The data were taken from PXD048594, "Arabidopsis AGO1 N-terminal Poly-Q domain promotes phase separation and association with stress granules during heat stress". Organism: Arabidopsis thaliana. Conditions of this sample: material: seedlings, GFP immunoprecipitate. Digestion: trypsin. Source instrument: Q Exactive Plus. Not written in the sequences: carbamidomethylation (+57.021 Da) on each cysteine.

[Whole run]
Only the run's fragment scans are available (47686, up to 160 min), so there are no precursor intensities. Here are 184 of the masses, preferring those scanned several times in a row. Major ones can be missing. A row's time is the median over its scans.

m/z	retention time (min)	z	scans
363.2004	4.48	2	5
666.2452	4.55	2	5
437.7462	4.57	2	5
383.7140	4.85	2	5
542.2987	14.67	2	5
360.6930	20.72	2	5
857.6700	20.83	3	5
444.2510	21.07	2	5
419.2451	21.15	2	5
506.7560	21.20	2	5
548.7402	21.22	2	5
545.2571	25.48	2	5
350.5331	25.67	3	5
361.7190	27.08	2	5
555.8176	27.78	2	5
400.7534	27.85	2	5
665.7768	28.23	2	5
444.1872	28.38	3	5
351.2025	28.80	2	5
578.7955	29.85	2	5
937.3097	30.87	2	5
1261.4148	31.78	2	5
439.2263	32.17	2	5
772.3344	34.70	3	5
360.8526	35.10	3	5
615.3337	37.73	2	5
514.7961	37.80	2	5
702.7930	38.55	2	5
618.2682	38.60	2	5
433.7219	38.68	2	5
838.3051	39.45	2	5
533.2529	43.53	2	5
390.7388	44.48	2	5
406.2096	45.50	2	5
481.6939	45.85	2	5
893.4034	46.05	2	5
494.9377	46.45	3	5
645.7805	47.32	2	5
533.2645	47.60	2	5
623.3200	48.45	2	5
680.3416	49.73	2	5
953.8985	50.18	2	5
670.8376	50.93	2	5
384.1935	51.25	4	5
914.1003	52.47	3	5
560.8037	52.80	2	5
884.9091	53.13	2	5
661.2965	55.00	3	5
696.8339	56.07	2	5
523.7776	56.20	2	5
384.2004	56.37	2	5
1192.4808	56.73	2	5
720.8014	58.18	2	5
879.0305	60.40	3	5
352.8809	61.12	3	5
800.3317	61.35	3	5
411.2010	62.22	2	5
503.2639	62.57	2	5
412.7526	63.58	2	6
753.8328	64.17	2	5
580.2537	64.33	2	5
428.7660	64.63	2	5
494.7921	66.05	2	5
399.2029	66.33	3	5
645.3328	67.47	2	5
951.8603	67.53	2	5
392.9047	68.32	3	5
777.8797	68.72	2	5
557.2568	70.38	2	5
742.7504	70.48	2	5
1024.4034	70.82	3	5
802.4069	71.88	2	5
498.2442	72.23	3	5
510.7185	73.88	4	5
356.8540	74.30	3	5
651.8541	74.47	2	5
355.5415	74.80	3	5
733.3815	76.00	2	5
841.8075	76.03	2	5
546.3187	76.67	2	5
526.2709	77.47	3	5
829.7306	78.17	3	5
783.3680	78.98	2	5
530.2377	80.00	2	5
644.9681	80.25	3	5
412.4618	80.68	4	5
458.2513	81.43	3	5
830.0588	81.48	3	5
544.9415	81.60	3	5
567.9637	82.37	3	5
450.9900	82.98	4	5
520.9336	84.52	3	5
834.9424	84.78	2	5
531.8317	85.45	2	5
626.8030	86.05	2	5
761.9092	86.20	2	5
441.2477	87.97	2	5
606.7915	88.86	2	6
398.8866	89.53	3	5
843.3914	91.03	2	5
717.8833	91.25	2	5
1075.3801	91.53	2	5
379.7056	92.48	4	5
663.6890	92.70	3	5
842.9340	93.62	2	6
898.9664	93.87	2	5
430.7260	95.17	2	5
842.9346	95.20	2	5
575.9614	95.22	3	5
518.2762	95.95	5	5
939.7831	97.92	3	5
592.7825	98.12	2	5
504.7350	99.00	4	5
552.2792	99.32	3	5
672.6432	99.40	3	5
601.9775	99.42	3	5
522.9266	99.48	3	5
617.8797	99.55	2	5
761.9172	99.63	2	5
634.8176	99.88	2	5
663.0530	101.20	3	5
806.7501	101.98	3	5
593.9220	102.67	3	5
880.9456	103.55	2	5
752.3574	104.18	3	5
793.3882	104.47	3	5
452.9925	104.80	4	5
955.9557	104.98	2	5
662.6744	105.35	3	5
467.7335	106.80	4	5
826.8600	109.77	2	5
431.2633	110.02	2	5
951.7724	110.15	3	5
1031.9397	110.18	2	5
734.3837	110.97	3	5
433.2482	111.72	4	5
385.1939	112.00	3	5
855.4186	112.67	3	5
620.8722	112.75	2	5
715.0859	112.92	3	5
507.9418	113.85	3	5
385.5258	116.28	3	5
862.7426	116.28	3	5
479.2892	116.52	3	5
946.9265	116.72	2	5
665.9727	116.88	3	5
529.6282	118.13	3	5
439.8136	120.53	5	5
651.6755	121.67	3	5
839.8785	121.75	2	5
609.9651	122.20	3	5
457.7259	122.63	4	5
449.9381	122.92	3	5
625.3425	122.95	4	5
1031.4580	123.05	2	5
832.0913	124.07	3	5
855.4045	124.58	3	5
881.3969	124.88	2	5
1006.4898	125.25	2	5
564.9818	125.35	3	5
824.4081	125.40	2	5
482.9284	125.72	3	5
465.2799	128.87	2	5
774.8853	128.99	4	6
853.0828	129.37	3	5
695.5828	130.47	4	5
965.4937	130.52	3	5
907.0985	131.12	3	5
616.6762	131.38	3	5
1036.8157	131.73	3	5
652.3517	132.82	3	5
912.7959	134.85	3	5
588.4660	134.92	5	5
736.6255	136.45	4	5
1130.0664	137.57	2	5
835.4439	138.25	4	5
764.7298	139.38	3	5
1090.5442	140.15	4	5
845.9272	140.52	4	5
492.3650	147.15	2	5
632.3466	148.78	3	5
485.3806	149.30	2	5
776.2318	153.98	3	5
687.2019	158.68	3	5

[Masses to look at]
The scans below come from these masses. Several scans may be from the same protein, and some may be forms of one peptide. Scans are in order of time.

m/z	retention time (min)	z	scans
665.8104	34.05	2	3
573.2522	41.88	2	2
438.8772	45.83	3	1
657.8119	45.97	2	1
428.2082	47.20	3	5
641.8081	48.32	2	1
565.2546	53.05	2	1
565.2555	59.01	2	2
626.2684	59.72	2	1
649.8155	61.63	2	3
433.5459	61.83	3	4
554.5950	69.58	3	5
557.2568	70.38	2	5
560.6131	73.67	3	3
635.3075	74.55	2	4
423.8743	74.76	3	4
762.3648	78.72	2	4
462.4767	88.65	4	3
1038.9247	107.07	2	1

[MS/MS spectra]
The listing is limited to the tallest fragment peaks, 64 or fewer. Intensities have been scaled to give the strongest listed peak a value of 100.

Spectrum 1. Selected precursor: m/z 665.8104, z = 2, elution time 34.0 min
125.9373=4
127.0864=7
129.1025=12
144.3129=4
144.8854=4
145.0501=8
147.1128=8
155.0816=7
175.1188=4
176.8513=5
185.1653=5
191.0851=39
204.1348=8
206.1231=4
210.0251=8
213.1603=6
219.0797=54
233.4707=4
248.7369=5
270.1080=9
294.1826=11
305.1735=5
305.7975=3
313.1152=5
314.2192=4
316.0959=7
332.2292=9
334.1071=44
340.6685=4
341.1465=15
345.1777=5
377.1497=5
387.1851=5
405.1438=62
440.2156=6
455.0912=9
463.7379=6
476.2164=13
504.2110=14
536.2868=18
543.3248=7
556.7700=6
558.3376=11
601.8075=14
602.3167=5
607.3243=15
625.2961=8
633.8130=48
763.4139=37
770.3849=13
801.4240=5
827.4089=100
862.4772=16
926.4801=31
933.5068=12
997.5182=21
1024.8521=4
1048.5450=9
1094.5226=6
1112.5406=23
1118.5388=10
Assigned peaks: 147.1128 (y1); 204.1348 (y2); 332.2292 (y3); 536.2868 (y5); 607.3243 (y6); 770.3849 (y7); 827.4089 (y8); 926.4801 (y9); 463.7379 (y9^2); 997.5182 (y10); 1112.5406 (y11); 556.7700 (y11^2); 219.0797 (b2); 334.1071 (b3); 405.1438 (b4); 504.2110 (b5); 129.1025 (y1-H2O); 314.2192 (y3-H2O); 543.3248 (y6-CH4SO); 763.4139 (y8-CH4SO); 862.4772 (y9-CH4SO); 1048.5450 (y11-CH4SO); 1094.5226 (y11-H2O); 155.0816 (b2-CH4SO); 270.1080 (b3-CH4SO); 316.0959 (b3-H2O); 341.1465 (b4-CH4SO); 440.2156 (b5-CH4SO); 191.0851 (a2); 377.1497 (a4); 476.2164 (a5); 633.8130 (precursor-CH4SO^2)
First choice: M(ox)ADAVGYAGM(ox)KGK - 99%

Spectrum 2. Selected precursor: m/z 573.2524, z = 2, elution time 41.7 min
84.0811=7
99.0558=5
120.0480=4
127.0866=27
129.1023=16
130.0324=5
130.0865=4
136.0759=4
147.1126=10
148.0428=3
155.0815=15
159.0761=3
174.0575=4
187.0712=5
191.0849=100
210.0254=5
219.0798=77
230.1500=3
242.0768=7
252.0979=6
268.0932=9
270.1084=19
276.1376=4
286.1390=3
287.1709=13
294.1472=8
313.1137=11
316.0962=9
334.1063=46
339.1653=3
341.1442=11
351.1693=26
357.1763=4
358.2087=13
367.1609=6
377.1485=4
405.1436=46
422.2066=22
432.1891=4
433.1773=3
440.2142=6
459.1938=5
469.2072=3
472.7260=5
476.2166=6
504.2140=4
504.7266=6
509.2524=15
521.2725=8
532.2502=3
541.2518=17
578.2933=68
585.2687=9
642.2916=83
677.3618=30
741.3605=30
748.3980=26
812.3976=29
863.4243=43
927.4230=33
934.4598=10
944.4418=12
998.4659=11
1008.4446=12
Compared with scan 1, this peptide measures about 185.12 Da lighter. The peaks in common include scan 1's b2, b3, b4, b5 and y1. Moved by the same mass: scan 1's y5 to 351.1693 (y3 here), y6 to 422.2066 (y4 here), y7 to 585.2687 (y5 here), y8 to 642.2916 (y6 here), y9 to 741.3605 (y7 here).
Assigned peaks: 147.1126 (y1); 294.1472 (y2); 351.1693 (y3); 422.2066 (y4); 585.2687 (y5); 642.2916 (y6); 741.3605 (y7); 812.3976 (y8); 927.4230 (y9); 998.4659 (y10); 219.0798 (b2); 334.1063 (b3); 405.1436 (b4); 504.2140 (b5); 129.1023 (y1-H2O); 130.0865 (y1-NH3); 230.1500 (y2-CH4SO); 276.1376 (y2-H2O); 287.1709 (y3-CH4SO); 358.2087 (y4-CH4SO); 521.2725 (y5-CH4SO); 578.2933 (y6-CH4SO); 677.3618 (y7-CH4SO); 748.3980 (y8-CH4SO); 863.4243 (y9-CH4SO); 934.4598 (y10-CH4SO); 155.0815 (b2-CH4SO); 270.1084 (b3-CH4SO); 316.0962 (b3-H2O); 341.1442 (b4-CH4SO); 440.2142 (b5-CH4SO); 120.0480 (a1); 191.0849 (a2); 377.1485 (a4); 476.2166 (a5); 541.2518 (precursor-CH4SO^2); 159.0761 (AD-CO internal); 187.0712 (AD internal); 286.1390 (DAV internal); 357.1763 (ADAV internal); 84.0811 (imm(K-NH3)); 136.0759 (imm(Y))
First choice: M(ox)ADAVGYAGM(ox)K - 99%

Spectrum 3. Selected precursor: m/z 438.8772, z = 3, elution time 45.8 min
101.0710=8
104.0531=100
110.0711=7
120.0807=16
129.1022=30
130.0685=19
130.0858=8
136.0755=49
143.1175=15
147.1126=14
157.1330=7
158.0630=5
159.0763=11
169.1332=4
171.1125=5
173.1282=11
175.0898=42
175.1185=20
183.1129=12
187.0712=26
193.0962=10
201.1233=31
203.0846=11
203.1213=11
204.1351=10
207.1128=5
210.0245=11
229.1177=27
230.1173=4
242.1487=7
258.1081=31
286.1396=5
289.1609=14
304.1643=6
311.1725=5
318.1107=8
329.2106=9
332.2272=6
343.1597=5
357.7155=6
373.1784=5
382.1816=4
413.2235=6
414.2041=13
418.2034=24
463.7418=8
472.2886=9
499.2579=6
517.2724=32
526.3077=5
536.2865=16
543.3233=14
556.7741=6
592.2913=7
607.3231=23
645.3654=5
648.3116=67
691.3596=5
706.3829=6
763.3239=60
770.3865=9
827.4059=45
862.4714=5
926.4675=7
Compared with scan 1, the neutral mass is about 16.00 Da lighter. Recurring here: scan 1's y3, y5, y6, y7, y8, y9, y9^2 and y11^2. Moved by the same mass: scan 1's b2 to 203.0846, b3 to 318.1107.
Assigned peaks: 147.1126 (y1); 204.1351 (y2); 332.2272 (y3); 536.2865 (y5); 607.3231 (y6); 304.1643 (y6^2); 770.3865 (y7); 827.4059 (y8); 414.2041 (y8^2); 926.4675 (y9); 463.7418 (y9^2); 499.2579 (y10^2); 556.7741 (y11^2); 592.2913 (y12^2); 203.0846 (b2); 318.1107 (b3); 129.1022 (y1-H2O); 130.0858 (y1-NH3); 472.2886 (y5-CH4SO); 543.3233 (y6-CH4SO); 706.3829 (y7-CH4SO); 862.4714 (y9-CH4SO); 175.0898 (a2); 258.1081 (ADA internal); 286.1396 (DAV internal); 343.1597 (DAVG internal); 104.0531 (imm(M)); 136.0755 (imm(Y))
First choice: MADAVGYAGM(ox)KGK - 99%

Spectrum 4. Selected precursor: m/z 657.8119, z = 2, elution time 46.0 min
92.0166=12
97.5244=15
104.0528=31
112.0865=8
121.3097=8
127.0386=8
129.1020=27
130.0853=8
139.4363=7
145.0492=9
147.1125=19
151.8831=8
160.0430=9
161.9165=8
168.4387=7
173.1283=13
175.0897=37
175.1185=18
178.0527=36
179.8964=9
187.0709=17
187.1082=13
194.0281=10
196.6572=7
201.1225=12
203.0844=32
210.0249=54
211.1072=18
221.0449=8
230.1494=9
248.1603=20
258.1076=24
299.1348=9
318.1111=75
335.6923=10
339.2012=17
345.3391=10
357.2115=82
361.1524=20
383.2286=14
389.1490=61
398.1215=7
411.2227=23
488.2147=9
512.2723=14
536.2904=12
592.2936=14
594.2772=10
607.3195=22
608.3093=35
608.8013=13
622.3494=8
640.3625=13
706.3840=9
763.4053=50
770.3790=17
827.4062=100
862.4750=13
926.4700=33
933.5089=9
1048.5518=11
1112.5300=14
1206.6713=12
The same neutral mass as scan 3, at another charge and at about the same time. Shared peaks include that scan's b3, y1, y5, y6, y7, y8, y9 and y12^2.
Assigned peaks: 147.1125 (y1); 536.2904 (y5); 607.3195 (y6); 770.3790 (y7); 827.4062 (y8); 926.4700 (y9); 1112.5300 (y11); 592.2936 (y12^2); 203.0844 (b2); 318.1111 (b3); 389.1490 (b4); 488.2147 (b5); 129.1020 (y1-H2O); 130.0853 (y1-NH3); 187.1082 (y2-NH3); 706.3840 (y7-CH4SO); 763.4053 (y8-CH4SO); 862.4750 (y9-CH4SO); 933.5089 (y10-CH4SO); 175.0897 (a2); 361.1524 (a4); 258.1076 (ADA internal); 104.0528 (imm(M))
First choice: MADAVGYAGM(ox)KGK - 99%

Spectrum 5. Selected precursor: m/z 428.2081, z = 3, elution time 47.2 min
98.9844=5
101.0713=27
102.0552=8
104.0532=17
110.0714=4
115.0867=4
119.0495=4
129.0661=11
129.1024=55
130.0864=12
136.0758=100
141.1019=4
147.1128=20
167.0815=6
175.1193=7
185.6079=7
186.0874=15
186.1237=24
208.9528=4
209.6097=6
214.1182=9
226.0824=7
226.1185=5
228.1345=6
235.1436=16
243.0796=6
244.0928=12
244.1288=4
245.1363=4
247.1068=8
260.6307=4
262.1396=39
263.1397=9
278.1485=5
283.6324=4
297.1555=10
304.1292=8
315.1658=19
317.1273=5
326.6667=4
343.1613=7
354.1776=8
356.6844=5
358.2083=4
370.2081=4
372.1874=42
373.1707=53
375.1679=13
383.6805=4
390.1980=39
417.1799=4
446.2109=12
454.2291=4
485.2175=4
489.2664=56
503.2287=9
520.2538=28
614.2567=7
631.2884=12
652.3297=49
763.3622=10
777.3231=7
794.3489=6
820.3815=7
Assigned peaks: 147.1128 (y1); 262.1396 (y2); 390.1980 (y3); 489.2664 (y4); 245.1363 (y4^2); 652.3297 (y5); 326.6667 (y5^2); 186.1237 (b2); 315.1658 (b3); 446.2109 (b4); 503.2287 (b5); 631.2884 (b6); 794.3489 (b7); 129.1024 (y1-H2O); 130.0864 (y1-NH3); 244.1288 (y2-H2O); 372.1874 (y3-H2O); 373.1707 (y3-NH3); 763.3622 (y6-NH3); 820.3815 (y7-NH3); 297.1555 (b3-H2O); 485.2175 (b5-H2O); 614.2567 (b6-NH3); 777.3231 (b7-NH3); 186.0874 (GQ internal); 228.1345 (VQ internal); 235.1436 (YV-CO internal); 244.0928 (QD internal); 263.1397 (YV internal); 317.1273 (MGQ internal); 343.1613 (VQD internal); 101.0713 (imm(Q)); 102.0552 (imm(E)); 104.0532 (imm(M)); 136.0758 (imm(Y))
First choice: GKEMGQYVQDK - 99%

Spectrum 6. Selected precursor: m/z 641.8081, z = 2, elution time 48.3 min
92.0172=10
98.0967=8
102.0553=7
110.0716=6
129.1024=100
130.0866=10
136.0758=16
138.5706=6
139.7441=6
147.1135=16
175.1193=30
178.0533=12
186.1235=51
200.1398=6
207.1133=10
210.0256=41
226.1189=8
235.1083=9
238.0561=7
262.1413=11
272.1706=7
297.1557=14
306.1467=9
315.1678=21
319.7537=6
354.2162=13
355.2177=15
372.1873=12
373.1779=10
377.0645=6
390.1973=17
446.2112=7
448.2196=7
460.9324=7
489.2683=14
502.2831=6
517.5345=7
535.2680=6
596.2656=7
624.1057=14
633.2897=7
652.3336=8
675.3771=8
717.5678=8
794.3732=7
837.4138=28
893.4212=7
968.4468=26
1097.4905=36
The same neutral mass as scan 5, at another charge. Recurring here: scan 5's b2, b3, b4, y1, y2, y3, y4 and y5.
Assigned peaks: 147.1135 (y1); 262.1413 (y2); 390.1973 (y3); 489.2683 (y4); 652.3336 (y5); 837.4138 (y7); 968.4468 (y8); 1097.4905 (y9); 186.1235 (b2); 315.1678 (b3); 446.2112 (b4); 893.4212 (b8); 129.1024 (y1-H2O); 130.0866 (y1-NH3); 372.1873 (y3-H2O); 373.1779 (y3-NH3); 297.1557 (b3-H2O); 633.2897 (precursor-NH3^2); 448.2196 (GQYV internal); 102.0553 (imm(E)); 136.0758 (imm(Y))
First choice: GKEMGQYVQDK - 99%

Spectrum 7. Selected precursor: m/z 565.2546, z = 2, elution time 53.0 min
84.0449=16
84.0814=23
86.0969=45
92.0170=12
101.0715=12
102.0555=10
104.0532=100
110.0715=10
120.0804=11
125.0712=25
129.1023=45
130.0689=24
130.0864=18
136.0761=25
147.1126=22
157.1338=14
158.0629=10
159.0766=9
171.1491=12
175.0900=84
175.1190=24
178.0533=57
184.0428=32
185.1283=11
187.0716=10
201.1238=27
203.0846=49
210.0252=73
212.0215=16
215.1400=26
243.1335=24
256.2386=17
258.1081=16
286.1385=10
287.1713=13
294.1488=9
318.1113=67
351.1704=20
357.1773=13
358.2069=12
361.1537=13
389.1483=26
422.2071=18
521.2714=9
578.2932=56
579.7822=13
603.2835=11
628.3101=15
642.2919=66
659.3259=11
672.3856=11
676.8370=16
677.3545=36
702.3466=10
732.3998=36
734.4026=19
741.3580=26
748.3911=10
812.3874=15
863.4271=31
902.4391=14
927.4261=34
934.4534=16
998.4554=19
Against scan 2, the neutral mass is about 16.00 Da lighter. Recurring here: that scan's y2, y3, y4, y6, y7, y8, y9 and y10. Shifted by that mass: that scan's b2 to 203.0846, b3 to 318.1113, b4 to 389.1483.
Assigned peaks: 147.1126 (y1); 294.1488 (y2); 351.1704 (y3); 422.2071 (y4); 642.2919 (y6); 741.3580 (y7); 812.3874 (y8); 927.4261 (y9); 998.4554 (y10); 203.0846 (b2); 318.1113 (b3); 389.1483 (b4); 129.1023 (y1-H2O); 130.0864 (y1-NH3); 287.1713 (y3-CH4SO); 358.2069 (y4-CH4SO); 521.2714 (y5-CH4SO); 578.2932 (y6-CH4SO); 863.4271 (y9-CH4SO); 175.0900 (a2); 361.1537 (a4); 258.1081 (ADA internal); 286.1385 (DAV internal); 357.1773 (ADAV internal); 84.0814 (imm(K-NH3)); 104.0532 (imm(M)); 136.0761 (imm(Y))
First choice: MADAVGYAGM(ox)K - 99%

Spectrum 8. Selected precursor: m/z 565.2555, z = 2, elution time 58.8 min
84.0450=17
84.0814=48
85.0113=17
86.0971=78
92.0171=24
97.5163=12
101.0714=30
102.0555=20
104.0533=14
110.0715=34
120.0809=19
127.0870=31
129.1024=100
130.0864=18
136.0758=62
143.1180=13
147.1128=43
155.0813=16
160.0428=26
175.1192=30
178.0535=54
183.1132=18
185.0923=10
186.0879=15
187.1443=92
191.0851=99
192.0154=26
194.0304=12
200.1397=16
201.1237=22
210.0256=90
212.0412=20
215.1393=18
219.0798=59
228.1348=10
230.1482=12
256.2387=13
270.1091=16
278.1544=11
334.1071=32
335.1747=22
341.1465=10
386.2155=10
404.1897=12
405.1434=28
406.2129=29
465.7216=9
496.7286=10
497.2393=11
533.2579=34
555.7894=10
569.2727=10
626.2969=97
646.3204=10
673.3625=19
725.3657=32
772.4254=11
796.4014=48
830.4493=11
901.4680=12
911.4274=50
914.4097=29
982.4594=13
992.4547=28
Relative to scan 2, the neutral mass is about 15.99 Da lighter. The peaks in common include scan 2's b2, b3, b4 and y1. Shifted by that mass: scan 2's y2 to 278.1544, y3 to 335.1747, y4 to 406.2129, y5 to 569.2727, y6 to 626.2969.
Assigned peaks: 147.1128 (y1); 278.1544 (y2); 335.1747 (y3); 406.2129 (y4); 569.2727 (y5); 626.2969 (y6); 725.3657 (y7); 796.4014 (y8); 911.4274 (y9); 982.4594 (y10); 219.0798 (b2); 334.1071 (b3); 405.1434 (b4); 129.1024 (y1-H2O); 130.0864 (y1-NH3); 155.0813 (b2-CH4SO); 270.1091 (b3-CH4SO); 341.1465 (b4-CH4SO); 497.2393 (b6-CH4SO); 191.0851 (a2); 533.2579 (precursor-CH4SO^2); 228.1348 (AVG internal); 84.0814 (imm(K-NH3)); 104.0533 (imm(M)); 136.0758 (imm(Y))
First choice: M(ox)ADAVGYAGMK - 99%

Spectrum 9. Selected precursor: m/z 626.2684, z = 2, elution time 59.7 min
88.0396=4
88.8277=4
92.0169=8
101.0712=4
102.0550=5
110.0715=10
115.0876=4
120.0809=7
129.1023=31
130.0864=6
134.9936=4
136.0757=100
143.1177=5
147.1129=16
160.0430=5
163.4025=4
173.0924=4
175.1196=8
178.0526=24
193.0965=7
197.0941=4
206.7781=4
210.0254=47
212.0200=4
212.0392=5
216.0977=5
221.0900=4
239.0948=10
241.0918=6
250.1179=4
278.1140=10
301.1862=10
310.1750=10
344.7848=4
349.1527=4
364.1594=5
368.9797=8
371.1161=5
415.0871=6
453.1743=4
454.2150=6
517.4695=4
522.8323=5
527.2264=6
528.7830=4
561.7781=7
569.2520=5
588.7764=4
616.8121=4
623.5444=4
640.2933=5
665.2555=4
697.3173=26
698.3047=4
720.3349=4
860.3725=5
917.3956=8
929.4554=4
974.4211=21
Assigned peaks: 147.1129 (y1); 310.1750 (y2); 569.2520 (y5); 640.2933 (y6); 697.3173 (y7); 860.3725 (y8); 917.3956 (y9); 974.4211 (y10); 278.1140 (b3); 129.1023 (y1-H2O); 130.0864 (y1-NH3); 665.2555 (b8-H2O); 250.1179 (a3); 193.0965 (GY-CO internal); 216.0977 (AGS internal); 221.0900 (GY internal); 349.1527 (GYGA internal); 88.0396 (imm(D)); 136.0757 (imm(Y))
First choice: GGYGGYGAGSDYK - 99%

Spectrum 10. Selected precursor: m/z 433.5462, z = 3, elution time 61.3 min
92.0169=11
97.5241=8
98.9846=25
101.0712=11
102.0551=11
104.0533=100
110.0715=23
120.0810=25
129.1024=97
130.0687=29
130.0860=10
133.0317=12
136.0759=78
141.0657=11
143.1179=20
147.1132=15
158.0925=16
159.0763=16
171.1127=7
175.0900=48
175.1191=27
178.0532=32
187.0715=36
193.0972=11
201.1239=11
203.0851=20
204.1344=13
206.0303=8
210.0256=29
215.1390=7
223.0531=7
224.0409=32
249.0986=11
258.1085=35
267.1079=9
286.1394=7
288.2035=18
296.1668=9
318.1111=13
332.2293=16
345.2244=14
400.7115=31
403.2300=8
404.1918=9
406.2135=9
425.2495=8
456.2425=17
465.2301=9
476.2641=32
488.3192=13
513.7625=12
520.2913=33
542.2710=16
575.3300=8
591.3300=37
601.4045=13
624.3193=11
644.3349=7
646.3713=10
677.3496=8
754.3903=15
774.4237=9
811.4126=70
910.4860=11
Against scan 4, this peptide measures about 15.99 Da lighter. Shared peaks include that scan's b2, b3 and y1. Moved by the same mass: that scan's y5 to 520.2913, y6 to 591.3300, y7 to 754.3903, y8 to 811.4126, y9 to 910.4860.
Assigned peaks: 147.1132 (y1); 204.1344 (y2); 332.2293 (y3); 520.2913 (y5); 591.3300 (y6); 296.1668 (y6^2); 754.3903 (y7); 811.4126 (y8); 406.2135 (y8^2); 910.4860 (y9); 203.0851 (b2); 318.1111 (b3); 129.1024 (y1-H2O); 130.0860 (y1-NH3); 175.0900 (a2); 258.1085 (ADA internal); 286.1394 (DAV internal); 104.0533 (imm(M)); 136.0759 (imm(Y))
First choice: MADAVGYAGMKGK - 99%

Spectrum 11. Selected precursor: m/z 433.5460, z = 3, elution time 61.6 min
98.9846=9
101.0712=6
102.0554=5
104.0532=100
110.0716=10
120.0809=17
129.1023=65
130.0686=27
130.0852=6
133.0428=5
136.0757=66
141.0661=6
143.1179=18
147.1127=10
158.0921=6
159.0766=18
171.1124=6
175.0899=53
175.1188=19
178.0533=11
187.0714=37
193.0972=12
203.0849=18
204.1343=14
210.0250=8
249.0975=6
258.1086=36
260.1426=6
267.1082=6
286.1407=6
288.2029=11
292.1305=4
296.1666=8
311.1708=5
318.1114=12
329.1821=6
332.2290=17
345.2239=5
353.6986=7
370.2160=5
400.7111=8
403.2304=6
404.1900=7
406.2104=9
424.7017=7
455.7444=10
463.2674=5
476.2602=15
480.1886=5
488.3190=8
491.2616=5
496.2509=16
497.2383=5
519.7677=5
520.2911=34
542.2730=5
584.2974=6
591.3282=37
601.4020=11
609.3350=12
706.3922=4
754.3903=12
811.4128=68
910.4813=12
Same precursor as scan 10 and at about the same time. Recurring here: that scan's y3, y5, y6, y6^2, y7, y8, y8^2 and y9.
Assigned peaks: 147.1127 (y1); 204.1343 (y2); 332.2290 (y3); 463.2674 (y4); 520.2911 (y5); 591.3282 (y6); 296.1666 (y6^2); 754.3903 (y7); 811.4128 (y8); 406.2104 (y8^2); 910.4813 (y9); 455.7444 (y9^2); 491.2616 (y10^2); 584.2974 (y12^2); 203.0849 (b2); 318.1114 (b3); 129.1023 (y1-H2O); 130.0852 (y1-NH3); 175.0899 (a2); 143.1179 (AV-CO internal); 159.0766 (AD-CO internal); 171.1124 (AV internal); 187.0714 (AD internal); 258.1086 (ADA internal); 260.1426 (MK internal); 286.1407 (DAV internal); 292.1305 (GYA internal); 104.0532 (imm(M)); 136.0757 (imm(Y))
First choice: MADAVGYAGMKGK - 99%

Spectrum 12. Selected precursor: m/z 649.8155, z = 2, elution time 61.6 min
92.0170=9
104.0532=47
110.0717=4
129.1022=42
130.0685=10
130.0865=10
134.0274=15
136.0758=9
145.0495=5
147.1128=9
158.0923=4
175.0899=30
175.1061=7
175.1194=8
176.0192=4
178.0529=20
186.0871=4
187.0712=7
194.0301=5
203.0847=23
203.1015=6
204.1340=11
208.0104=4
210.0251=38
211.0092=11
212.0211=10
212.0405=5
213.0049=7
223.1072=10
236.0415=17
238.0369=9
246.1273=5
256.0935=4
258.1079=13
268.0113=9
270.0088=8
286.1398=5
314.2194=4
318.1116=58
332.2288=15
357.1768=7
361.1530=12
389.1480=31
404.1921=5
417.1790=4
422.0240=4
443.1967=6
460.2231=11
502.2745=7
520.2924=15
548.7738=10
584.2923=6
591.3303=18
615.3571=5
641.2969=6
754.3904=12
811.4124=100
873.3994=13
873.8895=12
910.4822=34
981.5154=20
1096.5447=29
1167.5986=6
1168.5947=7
The same neutral mass as scan 11, at another charge and at about the same time. The peaks in common include scan 11's y2, y3, y5, y6, y7, y8, y9 and y12^2.
Assigned peaks: 147.1128 (y1); 204.1340 (y2); 332.2288 (y3); 520.2924 (y5); 591.3303 (y6); 754.3904 (y7); 811.4124 (y8); 910.4822 (y9); 981.5154 (y10); 1096.5447 (y11); 548.7738 (y11^2); 584.2923 (y12^2); 203.0847 (b2); 318.1116 (b3); 389.1480 (b4); 129.1022 (y1-H2O); 130.0865 (y1-NH3); 314.2194 (y3-H2O); 175.0899 (a2); 361.1530 (a4); 641.2969 (precursor-NH3^2); 187.0712 (AD internal); 258.1079 (ADA internal); 286.1398 (DAV internal); 357.1768 (ADAV internal); 104.0532 (imm(M)); 136.0758 (imm(Y))
First choice: MADAVGYAGMKGK - 99%

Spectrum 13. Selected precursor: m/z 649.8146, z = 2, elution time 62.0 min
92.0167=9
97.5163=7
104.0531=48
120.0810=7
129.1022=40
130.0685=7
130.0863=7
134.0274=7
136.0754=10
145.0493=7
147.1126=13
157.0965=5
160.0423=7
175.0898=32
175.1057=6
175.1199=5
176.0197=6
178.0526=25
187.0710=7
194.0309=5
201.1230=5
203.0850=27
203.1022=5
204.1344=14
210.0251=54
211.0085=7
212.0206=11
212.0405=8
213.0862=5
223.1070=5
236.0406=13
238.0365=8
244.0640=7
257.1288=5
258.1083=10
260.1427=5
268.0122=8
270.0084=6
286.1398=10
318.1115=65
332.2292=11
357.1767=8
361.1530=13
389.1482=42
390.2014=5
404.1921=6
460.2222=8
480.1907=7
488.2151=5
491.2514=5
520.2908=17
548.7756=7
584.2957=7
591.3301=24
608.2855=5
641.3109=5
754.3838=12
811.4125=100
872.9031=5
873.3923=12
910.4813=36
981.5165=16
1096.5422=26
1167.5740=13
Same neutral mass as scan 11, at another charge and at about the same time. Shared peaks include scan 11's y2, y3, y5, y6, y7, y8, y9 and y12^2.
Assigned peaks: 147.1126 (y1); 204.1344 (y2); 332.2292 (y3); 520.2908 (y5); 591.3301 (y6); 754.3838 (y7); 811.4125 (y8); 910.4813 (y9); 981.5165 (y10); 1096.5422 (y11); 548.7756 (y11^2); 1167.5740 (y12); 584.2957 (y12^2); 203.0850 (b2); 318.1115 (b3); 389.1482 (b4); 488.2151 (b5); 129.1022 (y1-H2O); 130.0863 (y1-NH3); 175.0898 (a2); 361.1530 (a4); 460.2222 (a5); 157.0965 (VG internal); 187.0710 (AD internal); 258.1083 (ADA internal); 260.1427 (MK internal); 286.1398 (DAV internal); 357.1767 (ADAV internal); 104.0531 (imm(M)); 136.0754 (imm(Y))
First choice: MADAVGYAGMKGK - 99%

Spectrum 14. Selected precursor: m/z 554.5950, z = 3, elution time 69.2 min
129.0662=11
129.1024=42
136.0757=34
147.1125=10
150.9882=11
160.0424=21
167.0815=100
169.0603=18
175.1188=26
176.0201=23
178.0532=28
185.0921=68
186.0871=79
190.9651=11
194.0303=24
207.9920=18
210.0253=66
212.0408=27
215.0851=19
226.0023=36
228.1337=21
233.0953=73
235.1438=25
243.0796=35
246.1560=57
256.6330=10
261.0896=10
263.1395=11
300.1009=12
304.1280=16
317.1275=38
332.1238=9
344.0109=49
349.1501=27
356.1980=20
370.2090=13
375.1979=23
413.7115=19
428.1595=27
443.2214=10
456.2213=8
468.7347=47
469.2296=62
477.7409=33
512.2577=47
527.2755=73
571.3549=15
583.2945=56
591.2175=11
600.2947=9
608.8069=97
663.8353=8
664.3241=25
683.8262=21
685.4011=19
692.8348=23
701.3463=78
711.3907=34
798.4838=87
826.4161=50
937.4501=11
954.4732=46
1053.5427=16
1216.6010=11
Assigned peaks: 175.1188 (y1); 246.1560 (y2); 375.1979 (y3); 512.2577 (y4); 256.6330 (y4^2); 583.2945 (y5); 711.3907 (y6); 356.1980 (y6^2); 826.4161 (y7); 413.7115 (y7^2); 954.4732 (y8); 477.7409 (y8^2); 1053.5427 (y9); 527.2755 (y9^2); 1216.6010 (y10); 608.8069 (y10^2); 701.3463 (y12^2); 261.0896 (b2); 937.4501 (y8-NH3); 468.7347 (y8-H2O^2); 469.2296 (y8-NH3^2); 600.2947 (y10-NH3^2); 663.8353 (y11-H2O^2); 664.3241 (y11-NH3^2); 692.8348 (y12-NH3^2); 243.0796 (b2-H2O); 300.1009 (b3-H2O); 428.1595 (b4-H2O); 591.2175 (b5-H2O); 233.0953 (a2); 186.0871 (GQ internal); 228.1337 (VQ internal); 235.1438 (YV-CO internal); 263.1395 (YV internal); 317.1275 (MGQ internal); 349.1501 (GQY internal); 443.2214 (QDKA internal); 136.0757 (imm(Y))
First choice: EMGQYVQDKAHEAR - 99%

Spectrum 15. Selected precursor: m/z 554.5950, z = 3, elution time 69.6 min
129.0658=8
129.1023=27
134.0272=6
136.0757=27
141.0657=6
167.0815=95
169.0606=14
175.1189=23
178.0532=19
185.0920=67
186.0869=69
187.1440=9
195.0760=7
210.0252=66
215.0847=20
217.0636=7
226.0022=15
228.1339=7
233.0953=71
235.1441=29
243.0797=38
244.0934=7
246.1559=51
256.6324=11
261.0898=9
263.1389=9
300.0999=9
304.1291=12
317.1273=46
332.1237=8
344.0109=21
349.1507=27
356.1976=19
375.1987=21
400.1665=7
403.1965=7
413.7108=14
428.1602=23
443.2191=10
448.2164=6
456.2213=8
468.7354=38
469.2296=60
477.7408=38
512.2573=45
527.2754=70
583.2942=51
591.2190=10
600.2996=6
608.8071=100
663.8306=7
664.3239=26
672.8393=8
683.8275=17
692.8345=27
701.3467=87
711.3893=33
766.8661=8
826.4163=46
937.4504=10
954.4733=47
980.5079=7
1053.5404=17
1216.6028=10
Same precursor as scan 14 and at about the same time. The peaks in common include scan 14's y7^2, y8, y8^2, y9, y9^2, y10, y10^2 and y12^2.
Assigned peaks: 175.1189 (y1); 246.1559 (y2); 375.1987 (y3); 512.2573 (y4); 256.6324 (y4^2); 583.2942 (y5); 711.3893 (y6); 356.1976 (y6^2); 826.4163 (y7); 413.7108 (y7^2); 954.4733 (y8); 477.7408 (y8^2); 1053.5404 (y9); 527.2754 (y9^2); 1216.6028 (y10); 608.8071 (y10^2); 672.8393 (y11^2); 701.3467 (y12^2); 766.8661 (y13^2); 261.0898 (b2); 937.4504 (y8-NH3); 468.7354 (y8-H2O^2); 469.2296 (y8-NH3^2); 600.2996 (y10-NH3^2); 663.8306 (y11-H2O^2); 664.3239 (y11-NH3^2); 692.8345 (y12-NH3^2); 243.0797 (b2-H2O); 300.0999 (b3-H2O); 428.1602 (b4-H2O); 591.2190 (b5-H2O); 233.0953 (a2); 186.0869 (GQ internal); 228.1339 (VQ internal); 235.1441 (YV-CO internal); 244.0934 (QD internal); 263.1389 (YV internal); 317.1273 (MGQ internal); 349.1507 (GQY internal); 448.2164 (GQYV internal); 136.0757 (imm(Y))
First choice: EMGQYVQDKAHEAR - 99%

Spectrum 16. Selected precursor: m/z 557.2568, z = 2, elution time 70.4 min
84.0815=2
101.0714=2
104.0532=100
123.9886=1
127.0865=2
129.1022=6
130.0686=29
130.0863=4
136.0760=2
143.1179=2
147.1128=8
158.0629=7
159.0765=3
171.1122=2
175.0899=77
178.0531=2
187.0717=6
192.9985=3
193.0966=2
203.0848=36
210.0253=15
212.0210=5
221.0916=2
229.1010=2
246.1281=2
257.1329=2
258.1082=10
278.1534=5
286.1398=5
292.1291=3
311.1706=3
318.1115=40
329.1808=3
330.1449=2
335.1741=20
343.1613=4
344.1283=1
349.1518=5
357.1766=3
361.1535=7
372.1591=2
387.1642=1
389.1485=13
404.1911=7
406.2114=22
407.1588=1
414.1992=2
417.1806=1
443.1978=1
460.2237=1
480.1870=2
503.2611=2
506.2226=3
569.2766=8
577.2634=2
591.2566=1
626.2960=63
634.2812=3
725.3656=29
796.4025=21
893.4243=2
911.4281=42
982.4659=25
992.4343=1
Relative to scan 7, the neutral mass is about 16.00 Da lighter. The peaks in common include scan 7's b2, b3, b4 and y1. Shifted by that mass: that scan's y2 to 278.1534, y3 to 335.1741, y4 to 406.2114, y6 to 626.2960, y7 to 725.3656.
Assigned peaks: 147.1128 (y1); 278.1534 (y2); 335.1741 (y3); 406.2114 (y4); 569.2766 (y5); 626.2960 (y6); 725.3656 (y7); 796.4025 (y8); 911.4281 (y9); 982.4659 (y10); 203.0848 (b2); 318.1115 (b3); 389.1485 (b4); 129.1022 (y1-H2O); 130.0863 (y1-NH3); 893.4243 (y9-H2O); 175.0899 (a2); 361.1535 (a4); 143.1179 (AV-CO internal); 159.0765 (AD-CO internal); 171.1122 (AV internal); 187.0717 (AD internal); 193.0966 (GY-CO internal); 221.0916 (GY internal); 258.1082 (ADA internal); 286.1398 (DAV internal); 292.1291 (GYA internal); 343.1613 (DAVG internal); 349.1518 (GYAG internal); 357.1766 (ADAV internal); 84.0815 (imm(K-NH3)); 104.0532 (imm(M)); 136.0760 (imm(Y))
First choice: MADAVGYAGMK - 99%

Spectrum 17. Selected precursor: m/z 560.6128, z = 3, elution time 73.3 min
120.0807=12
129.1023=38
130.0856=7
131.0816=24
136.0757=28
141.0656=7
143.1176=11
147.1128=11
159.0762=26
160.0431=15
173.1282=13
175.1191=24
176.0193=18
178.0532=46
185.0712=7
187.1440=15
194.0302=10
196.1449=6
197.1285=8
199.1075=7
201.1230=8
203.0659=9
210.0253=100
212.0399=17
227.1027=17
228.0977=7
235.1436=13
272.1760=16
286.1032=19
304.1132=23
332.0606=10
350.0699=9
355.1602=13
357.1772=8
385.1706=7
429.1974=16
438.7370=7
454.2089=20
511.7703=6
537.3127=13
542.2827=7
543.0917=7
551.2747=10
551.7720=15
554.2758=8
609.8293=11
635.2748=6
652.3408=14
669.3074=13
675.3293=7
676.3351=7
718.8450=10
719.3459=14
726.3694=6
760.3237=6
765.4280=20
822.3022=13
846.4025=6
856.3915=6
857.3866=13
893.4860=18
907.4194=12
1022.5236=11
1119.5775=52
Assigned peaks: 175.1191 (y1); 537.3127 (y4); 652.3408 (y5); 765.4280 (y6); 893.4860 (y7); 1022.5236 (y8); 511.7703 (y8^2); 1119.5775 (y9); 609.8293 (y10^2); 159.0762 (b2); 438.7370 (y7-NH3^2); 551.7720 (y9-NH3^2); 141.0656 (b2-H2O); 228.0977 (b3-H2O); 131.0816 (a2); 286.1032 (TSD-H2O internal); 304.1132 (TSD internal); 355.1602 (PEQ internal); 357.1772 (QLD internal); 136.0757 (imm(Y))
First choice: GTSDTVPEQLDYAKR - 99%

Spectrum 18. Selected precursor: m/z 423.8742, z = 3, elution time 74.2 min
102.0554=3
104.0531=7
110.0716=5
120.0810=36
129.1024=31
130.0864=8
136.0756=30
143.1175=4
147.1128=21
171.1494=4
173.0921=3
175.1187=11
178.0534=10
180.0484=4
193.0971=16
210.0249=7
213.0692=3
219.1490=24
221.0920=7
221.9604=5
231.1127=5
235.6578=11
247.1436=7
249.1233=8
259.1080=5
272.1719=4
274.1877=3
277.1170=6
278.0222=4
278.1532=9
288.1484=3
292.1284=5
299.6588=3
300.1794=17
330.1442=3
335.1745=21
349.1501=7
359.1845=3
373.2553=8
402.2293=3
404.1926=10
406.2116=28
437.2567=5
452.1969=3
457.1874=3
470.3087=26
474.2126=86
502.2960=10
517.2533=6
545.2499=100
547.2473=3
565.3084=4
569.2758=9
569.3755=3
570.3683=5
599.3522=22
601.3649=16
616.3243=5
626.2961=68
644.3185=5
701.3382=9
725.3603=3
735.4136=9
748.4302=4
Compared with scan 16, this peptide measures about 156.10 Da heavier. Recurring here: scan 16's y1, y2, y3, y4, y5, y6 and y7. Shifted by that mass: that scan's b2 to 359.1845 (b3 here), b3 to 474.2126 (b4 here), b4 to 545.2499 (b5 here).
Assigned peaks: 147.1128 (y1); 278.1532 (y2); 335.1745 (y3); 406.2116 (y4); 569.2758 (y5); 626.2961 (y6); 725.3603 (y7); 288.1484 (b2); 359.1845 (b3); 474.2126 (b4); 545.2499 (b5); 644.3185 (b6); 701.3382 (b7); 129.1024 (y1-H2O); 130.0864 (y1-NH3); 457.1874 (b4-NH3); 517.2533 (a5); 616.3243 (a6); 193.0971 (GY-CO internal); 221.0920 (GY internal); 292.1284 (GYA internal); 349.1501 (GYAG internal); 104.0531 (imm(M)); 136.0756 (imm(Y))
First choice: RMADAVGYAGMK - 99%

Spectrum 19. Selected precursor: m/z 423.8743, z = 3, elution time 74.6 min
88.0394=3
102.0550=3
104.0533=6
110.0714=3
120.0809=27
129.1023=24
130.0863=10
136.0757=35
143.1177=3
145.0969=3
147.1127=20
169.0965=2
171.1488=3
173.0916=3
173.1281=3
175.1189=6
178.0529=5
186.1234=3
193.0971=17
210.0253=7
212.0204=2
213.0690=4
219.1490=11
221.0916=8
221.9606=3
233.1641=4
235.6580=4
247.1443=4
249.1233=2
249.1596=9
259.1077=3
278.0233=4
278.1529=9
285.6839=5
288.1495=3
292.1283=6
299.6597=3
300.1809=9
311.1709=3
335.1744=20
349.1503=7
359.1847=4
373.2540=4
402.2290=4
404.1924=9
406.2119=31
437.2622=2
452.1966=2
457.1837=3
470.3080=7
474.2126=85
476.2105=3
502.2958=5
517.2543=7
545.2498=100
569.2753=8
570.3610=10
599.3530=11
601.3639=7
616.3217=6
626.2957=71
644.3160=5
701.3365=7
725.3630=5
Same precursor as scan 18 and at about the same time. Recurring here: scan 18's b7, y1, y2, y3, y4, y5, y6 and y7.
Assigned peaks: 147.1127 (y1); 278.1529 (y2); 335.1744 (y3); 406.2119 (y4); 569.2753 (y5); 626.2957 (y6); 725.3630 (y7); 288.1495 (b2); 359.1847 (b3); 474.2126 (b4); 545.2498 (b5); 644.3160 (b6); 701.3365 (b7); 129.1023 (y1-H2O); 130.0863 (y1-NH3); 457.1837 (b4-NH3); 517.2543 (a5); 616.3217 (a6); 193.0971 (GY-CO internal); 221.0916 (GY internal); 292.1283 (GYA internal); 349.1503 (GYAG internal); 88.0394 (imm(D)); 104.0533 (imm(M)); 136.0757 (imm(Y))
First choice: RMADAVGYAGMK - 99%

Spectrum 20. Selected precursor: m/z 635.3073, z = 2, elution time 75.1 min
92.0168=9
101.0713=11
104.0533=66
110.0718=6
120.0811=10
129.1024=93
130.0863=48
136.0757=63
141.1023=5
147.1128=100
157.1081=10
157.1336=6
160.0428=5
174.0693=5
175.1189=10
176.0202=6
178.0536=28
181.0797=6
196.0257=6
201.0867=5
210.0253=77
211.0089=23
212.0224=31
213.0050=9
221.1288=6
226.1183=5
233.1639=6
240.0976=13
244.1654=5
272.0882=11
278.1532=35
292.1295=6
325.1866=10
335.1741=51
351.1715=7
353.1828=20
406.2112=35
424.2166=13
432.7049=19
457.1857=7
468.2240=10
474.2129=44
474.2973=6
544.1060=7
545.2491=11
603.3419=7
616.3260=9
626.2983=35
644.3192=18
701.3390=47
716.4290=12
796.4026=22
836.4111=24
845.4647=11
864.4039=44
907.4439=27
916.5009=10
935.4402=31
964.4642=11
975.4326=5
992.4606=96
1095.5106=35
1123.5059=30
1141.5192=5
Same neutral mass as scan 18, at another charge. The peaks in common include scan 18's b5, b6, b7, y1, y2, y3, y4 and y6.
Assigned peaks: 147.1128 (y1); 278.1532 (y2); 335.1741 (y3); 406.2112 (y4); 626.2983 (y6); 796.4026 (y8); 474.2129 (b4); 545.2491 (b5); 644.3192 (b6); 701.3390 (b7); 351.1715 (b7^2); 864.4039 (b8); 432.7049 (b8^2); 935.4402 (b9); 468.2240 (b9^2); 992.4606 (b10); 1123.5059 (b11); 129.1024 (y1-H2O); 130.0863 (y1-NH3); 964.4642 (y10-H2O); 457.1857 (b4-NH3); 975.4326 (b10-NH3); 616.3260 (a6); 836.4111 (a8); 907.4439 (a9); 1095.5106 (a11); 292.1295 (GYA internal); 104.0533 (imm(M)); 136.0757 (imm(Y))
First choice: RMADAVGYAGMK - 99%

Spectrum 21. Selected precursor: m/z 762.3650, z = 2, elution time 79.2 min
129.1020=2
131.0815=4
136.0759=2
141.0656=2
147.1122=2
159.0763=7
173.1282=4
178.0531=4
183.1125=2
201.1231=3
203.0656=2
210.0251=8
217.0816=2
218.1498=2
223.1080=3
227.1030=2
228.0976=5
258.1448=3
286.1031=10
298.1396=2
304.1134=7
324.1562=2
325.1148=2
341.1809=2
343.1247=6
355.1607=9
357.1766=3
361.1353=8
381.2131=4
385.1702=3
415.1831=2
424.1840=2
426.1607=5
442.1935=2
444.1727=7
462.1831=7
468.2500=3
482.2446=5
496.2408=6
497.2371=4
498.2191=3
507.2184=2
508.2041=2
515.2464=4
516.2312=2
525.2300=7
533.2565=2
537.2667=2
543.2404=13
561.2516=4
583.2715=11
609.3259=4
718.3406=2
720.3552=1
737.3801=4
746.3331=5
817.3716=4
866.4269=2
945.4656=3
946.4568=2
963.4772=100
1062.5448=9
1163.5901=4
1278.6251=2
Against scan 17, this peptide measures about 156.10 Da lighter. The peaks in common include scan 17's b2. Shifted by that mass: that scan's y4 to 381.2131 (y3 here), y5 to 496.2408 (y4 here), y6 to 609.3259 (y5 here), y7 to 737.3801 (y6 here), y8 to 866.4269 (y7 here).
Assigned peaks: 147.1122 (y1); 218.1498 (y2); 381.2131 (y3); 496.2408 (y4); 609.3259 (y5); 737.3801 (y6); 866.4269 (y7); 963.4772 (y8); 482.2446 (y8^2); 1062.5448 (y9); 1163.5901 (y10); 1278.6251 (y11); 159.0763 (b2); 361.1353 (b4); 462.1831 (b5); 561.2516 (b6); 129.1020 (y1-H2O); 201.1231 (y2-NH3); 720.3552 (y6-NH3); 945.4656 (y8-H2O); 946.4568 (y8-NH3); 141.0656 (b2-H2O); 228.0976 (b3-H2O); 343.1247 (b4-H2O); 444.1727 (b5-H2O); 543.2404 (b6-H2O); 131.0815 (a2); 533.2565 (a6); 203.0656 (SD internal); 217.0816 (DT internal); 227.1030 (PE internal); 286.1031 (TSD-H2O internal); 304.1134 (TSD internal); 355.1607 (PEQ internal); 357.1766 (QLD internal); 583.2715 (PEQLD internal); 746.3331 (PEQLDY internal); 136.0759 (imm(Y))
First choice: GTSDTVPEQLDYAK - 99%

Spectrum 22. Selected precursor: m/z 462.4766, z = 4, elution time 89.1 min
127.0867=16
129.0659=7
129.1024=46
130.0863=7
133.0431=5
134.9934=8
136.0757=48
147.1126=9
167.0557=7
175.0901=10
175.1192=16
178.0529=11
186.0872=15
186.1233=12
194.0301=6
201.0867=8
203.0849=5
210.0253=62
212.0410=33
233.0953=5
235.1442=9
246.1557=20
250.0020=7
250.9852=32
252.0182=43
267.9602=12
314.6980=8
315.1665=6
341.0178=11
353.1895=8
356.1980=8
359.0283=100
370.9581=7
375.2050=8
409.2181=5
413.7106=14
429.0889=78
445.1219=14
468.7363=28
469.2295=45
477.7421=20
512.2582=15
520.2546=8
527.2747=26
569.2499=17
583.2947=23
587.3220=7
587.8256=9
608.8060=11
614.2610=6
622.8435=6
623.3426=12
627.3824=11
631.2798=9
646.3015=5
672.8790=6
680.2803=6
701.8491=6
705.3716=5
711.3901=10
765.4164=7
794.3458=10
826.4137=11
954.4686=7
Relative to scan 14, this peptide measures about 185.11 Da heavier. Shared peaks include that scan's y6, y6^2, y7, y7^2, y8, y8^2, y9^2 and y10^2.
Assigned peaks: 175.1192 (y1); 246.1557 (y2); 512.2582 (y4); 583.2947 (y5); 711.3901 (y6); 356.1980 (y6^2); 826.4137 (y7); 413.7106 (y7^2); 954.4686 (y8); 477.7421 (y8^2); 527.2747 (y9^2); 608.8060 (y10^2); 186.1233 (b2); 315.1665 (b3); 631.2798 (b6); 794.3458 (b7); 468.7363 (y8-H2O^2); 469.2295 (y8-NH3^2); 614.2610 (b6-NH3); 136.0757 (imm(Y))
First choice: GKEMGQYVQDKAHEAR - 99%

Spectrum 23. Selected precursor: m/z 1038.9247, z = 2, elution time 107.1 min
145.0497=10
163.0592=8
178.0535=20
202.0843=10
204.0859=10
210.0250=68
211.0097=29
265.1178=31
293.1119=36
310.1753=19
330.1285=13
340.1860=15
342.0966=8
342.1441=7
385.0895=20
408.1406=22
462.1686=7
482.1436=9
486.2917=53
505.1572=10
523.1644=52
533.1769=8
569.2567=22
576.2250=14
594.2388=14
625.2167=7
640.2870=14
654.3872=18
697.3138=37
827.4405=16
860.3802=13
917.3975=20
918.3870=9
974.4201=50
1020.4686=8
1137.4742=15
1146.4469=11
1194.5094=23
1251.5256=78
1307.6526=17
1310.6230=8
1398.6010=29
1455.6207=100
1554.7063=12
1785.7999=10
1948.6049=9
Relative to scan 9, the neutral mass is about 825.31 Da heavier. The peaks in common include that scan's y2, y5, y6, y7, y8, y9 and y10.
Assigned peaks: 310.1753 (y2); 569.2567 (y5); 640.2870 (y6); 697.3138 (y7); 860.3802 (y8); 917.3975 (y9); 974.4201 (y10); 1137.4742 (y11); 1194.5094 (y12); 1251.5256 (y13); 1398.6010 (y14); 1455.6207 (y15); 1554.7063 (y16); 293.1119 (b2); 408.1406 (b3); 523.1644 (b4); 505.1572 (b4-H2O); 265.1178 (a2); 330.1285 (DDV internal)
First choice: YEDDVGFGGYGGYGAGSDYK - 99%

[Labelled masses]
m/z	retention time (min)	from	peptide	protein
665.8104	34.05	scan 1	M(ox)ADAVGYAGM(ox)KGK	OL2
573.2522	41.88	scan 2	M(ox)ADAVGYAGM(ox)K	OL2
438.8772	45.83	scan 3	MADAVGYAGM(ox)KGK	OL2
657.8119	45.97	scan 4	MADAVGYAGM(ox)KGK	OL2
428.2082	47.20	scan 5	GKEMGQYVQDK	OL2
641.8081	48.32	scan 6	GKEMGQYVQDK	OL2
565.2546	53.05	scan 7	MADAVGYAGM(ox)K	OL2
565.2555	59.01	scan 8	M(ox)ADAVGYAGMK	OL2
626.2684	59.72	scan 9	GGYGGYGAGSDYK	OL2
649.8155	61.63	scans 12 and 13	MADAVGYAGMKGK	OL2
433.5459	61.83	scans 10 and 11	MADAVGYAGMKGK	OL2
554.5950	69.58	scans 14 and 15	EMGQYVQDKAHEAR	OL2
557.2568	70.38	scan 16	MADAVGYAGMK	OL2
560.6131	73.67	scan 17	GTSDTVPEQLDYAKR	OL2
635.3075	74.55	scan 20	RMADAVGYAGMK	OL2
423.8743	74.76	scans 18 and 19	RMADAVGYAGMK	OL2
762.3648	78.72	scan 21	GTSDTVPEQLDYAK	OL2
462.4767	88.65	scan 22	GKEMGQYVQDKAHEAR	OL2
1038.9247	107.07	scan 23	YEDDVGFGGYGGYGAGSDYK	OL2

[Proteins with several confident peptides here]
- Scans 1, 2, 3, 4, 5, 6, 7, 8, 9, 10, 11, 12, 13, 14, 15, 16, 17, 18, 19, 20, 21, 22 and 23: 10 peptides of Oleosin 20.3 kDa (OL2, Q42431). These scans cover residues 24-43 and 131-173 of its 191 residues.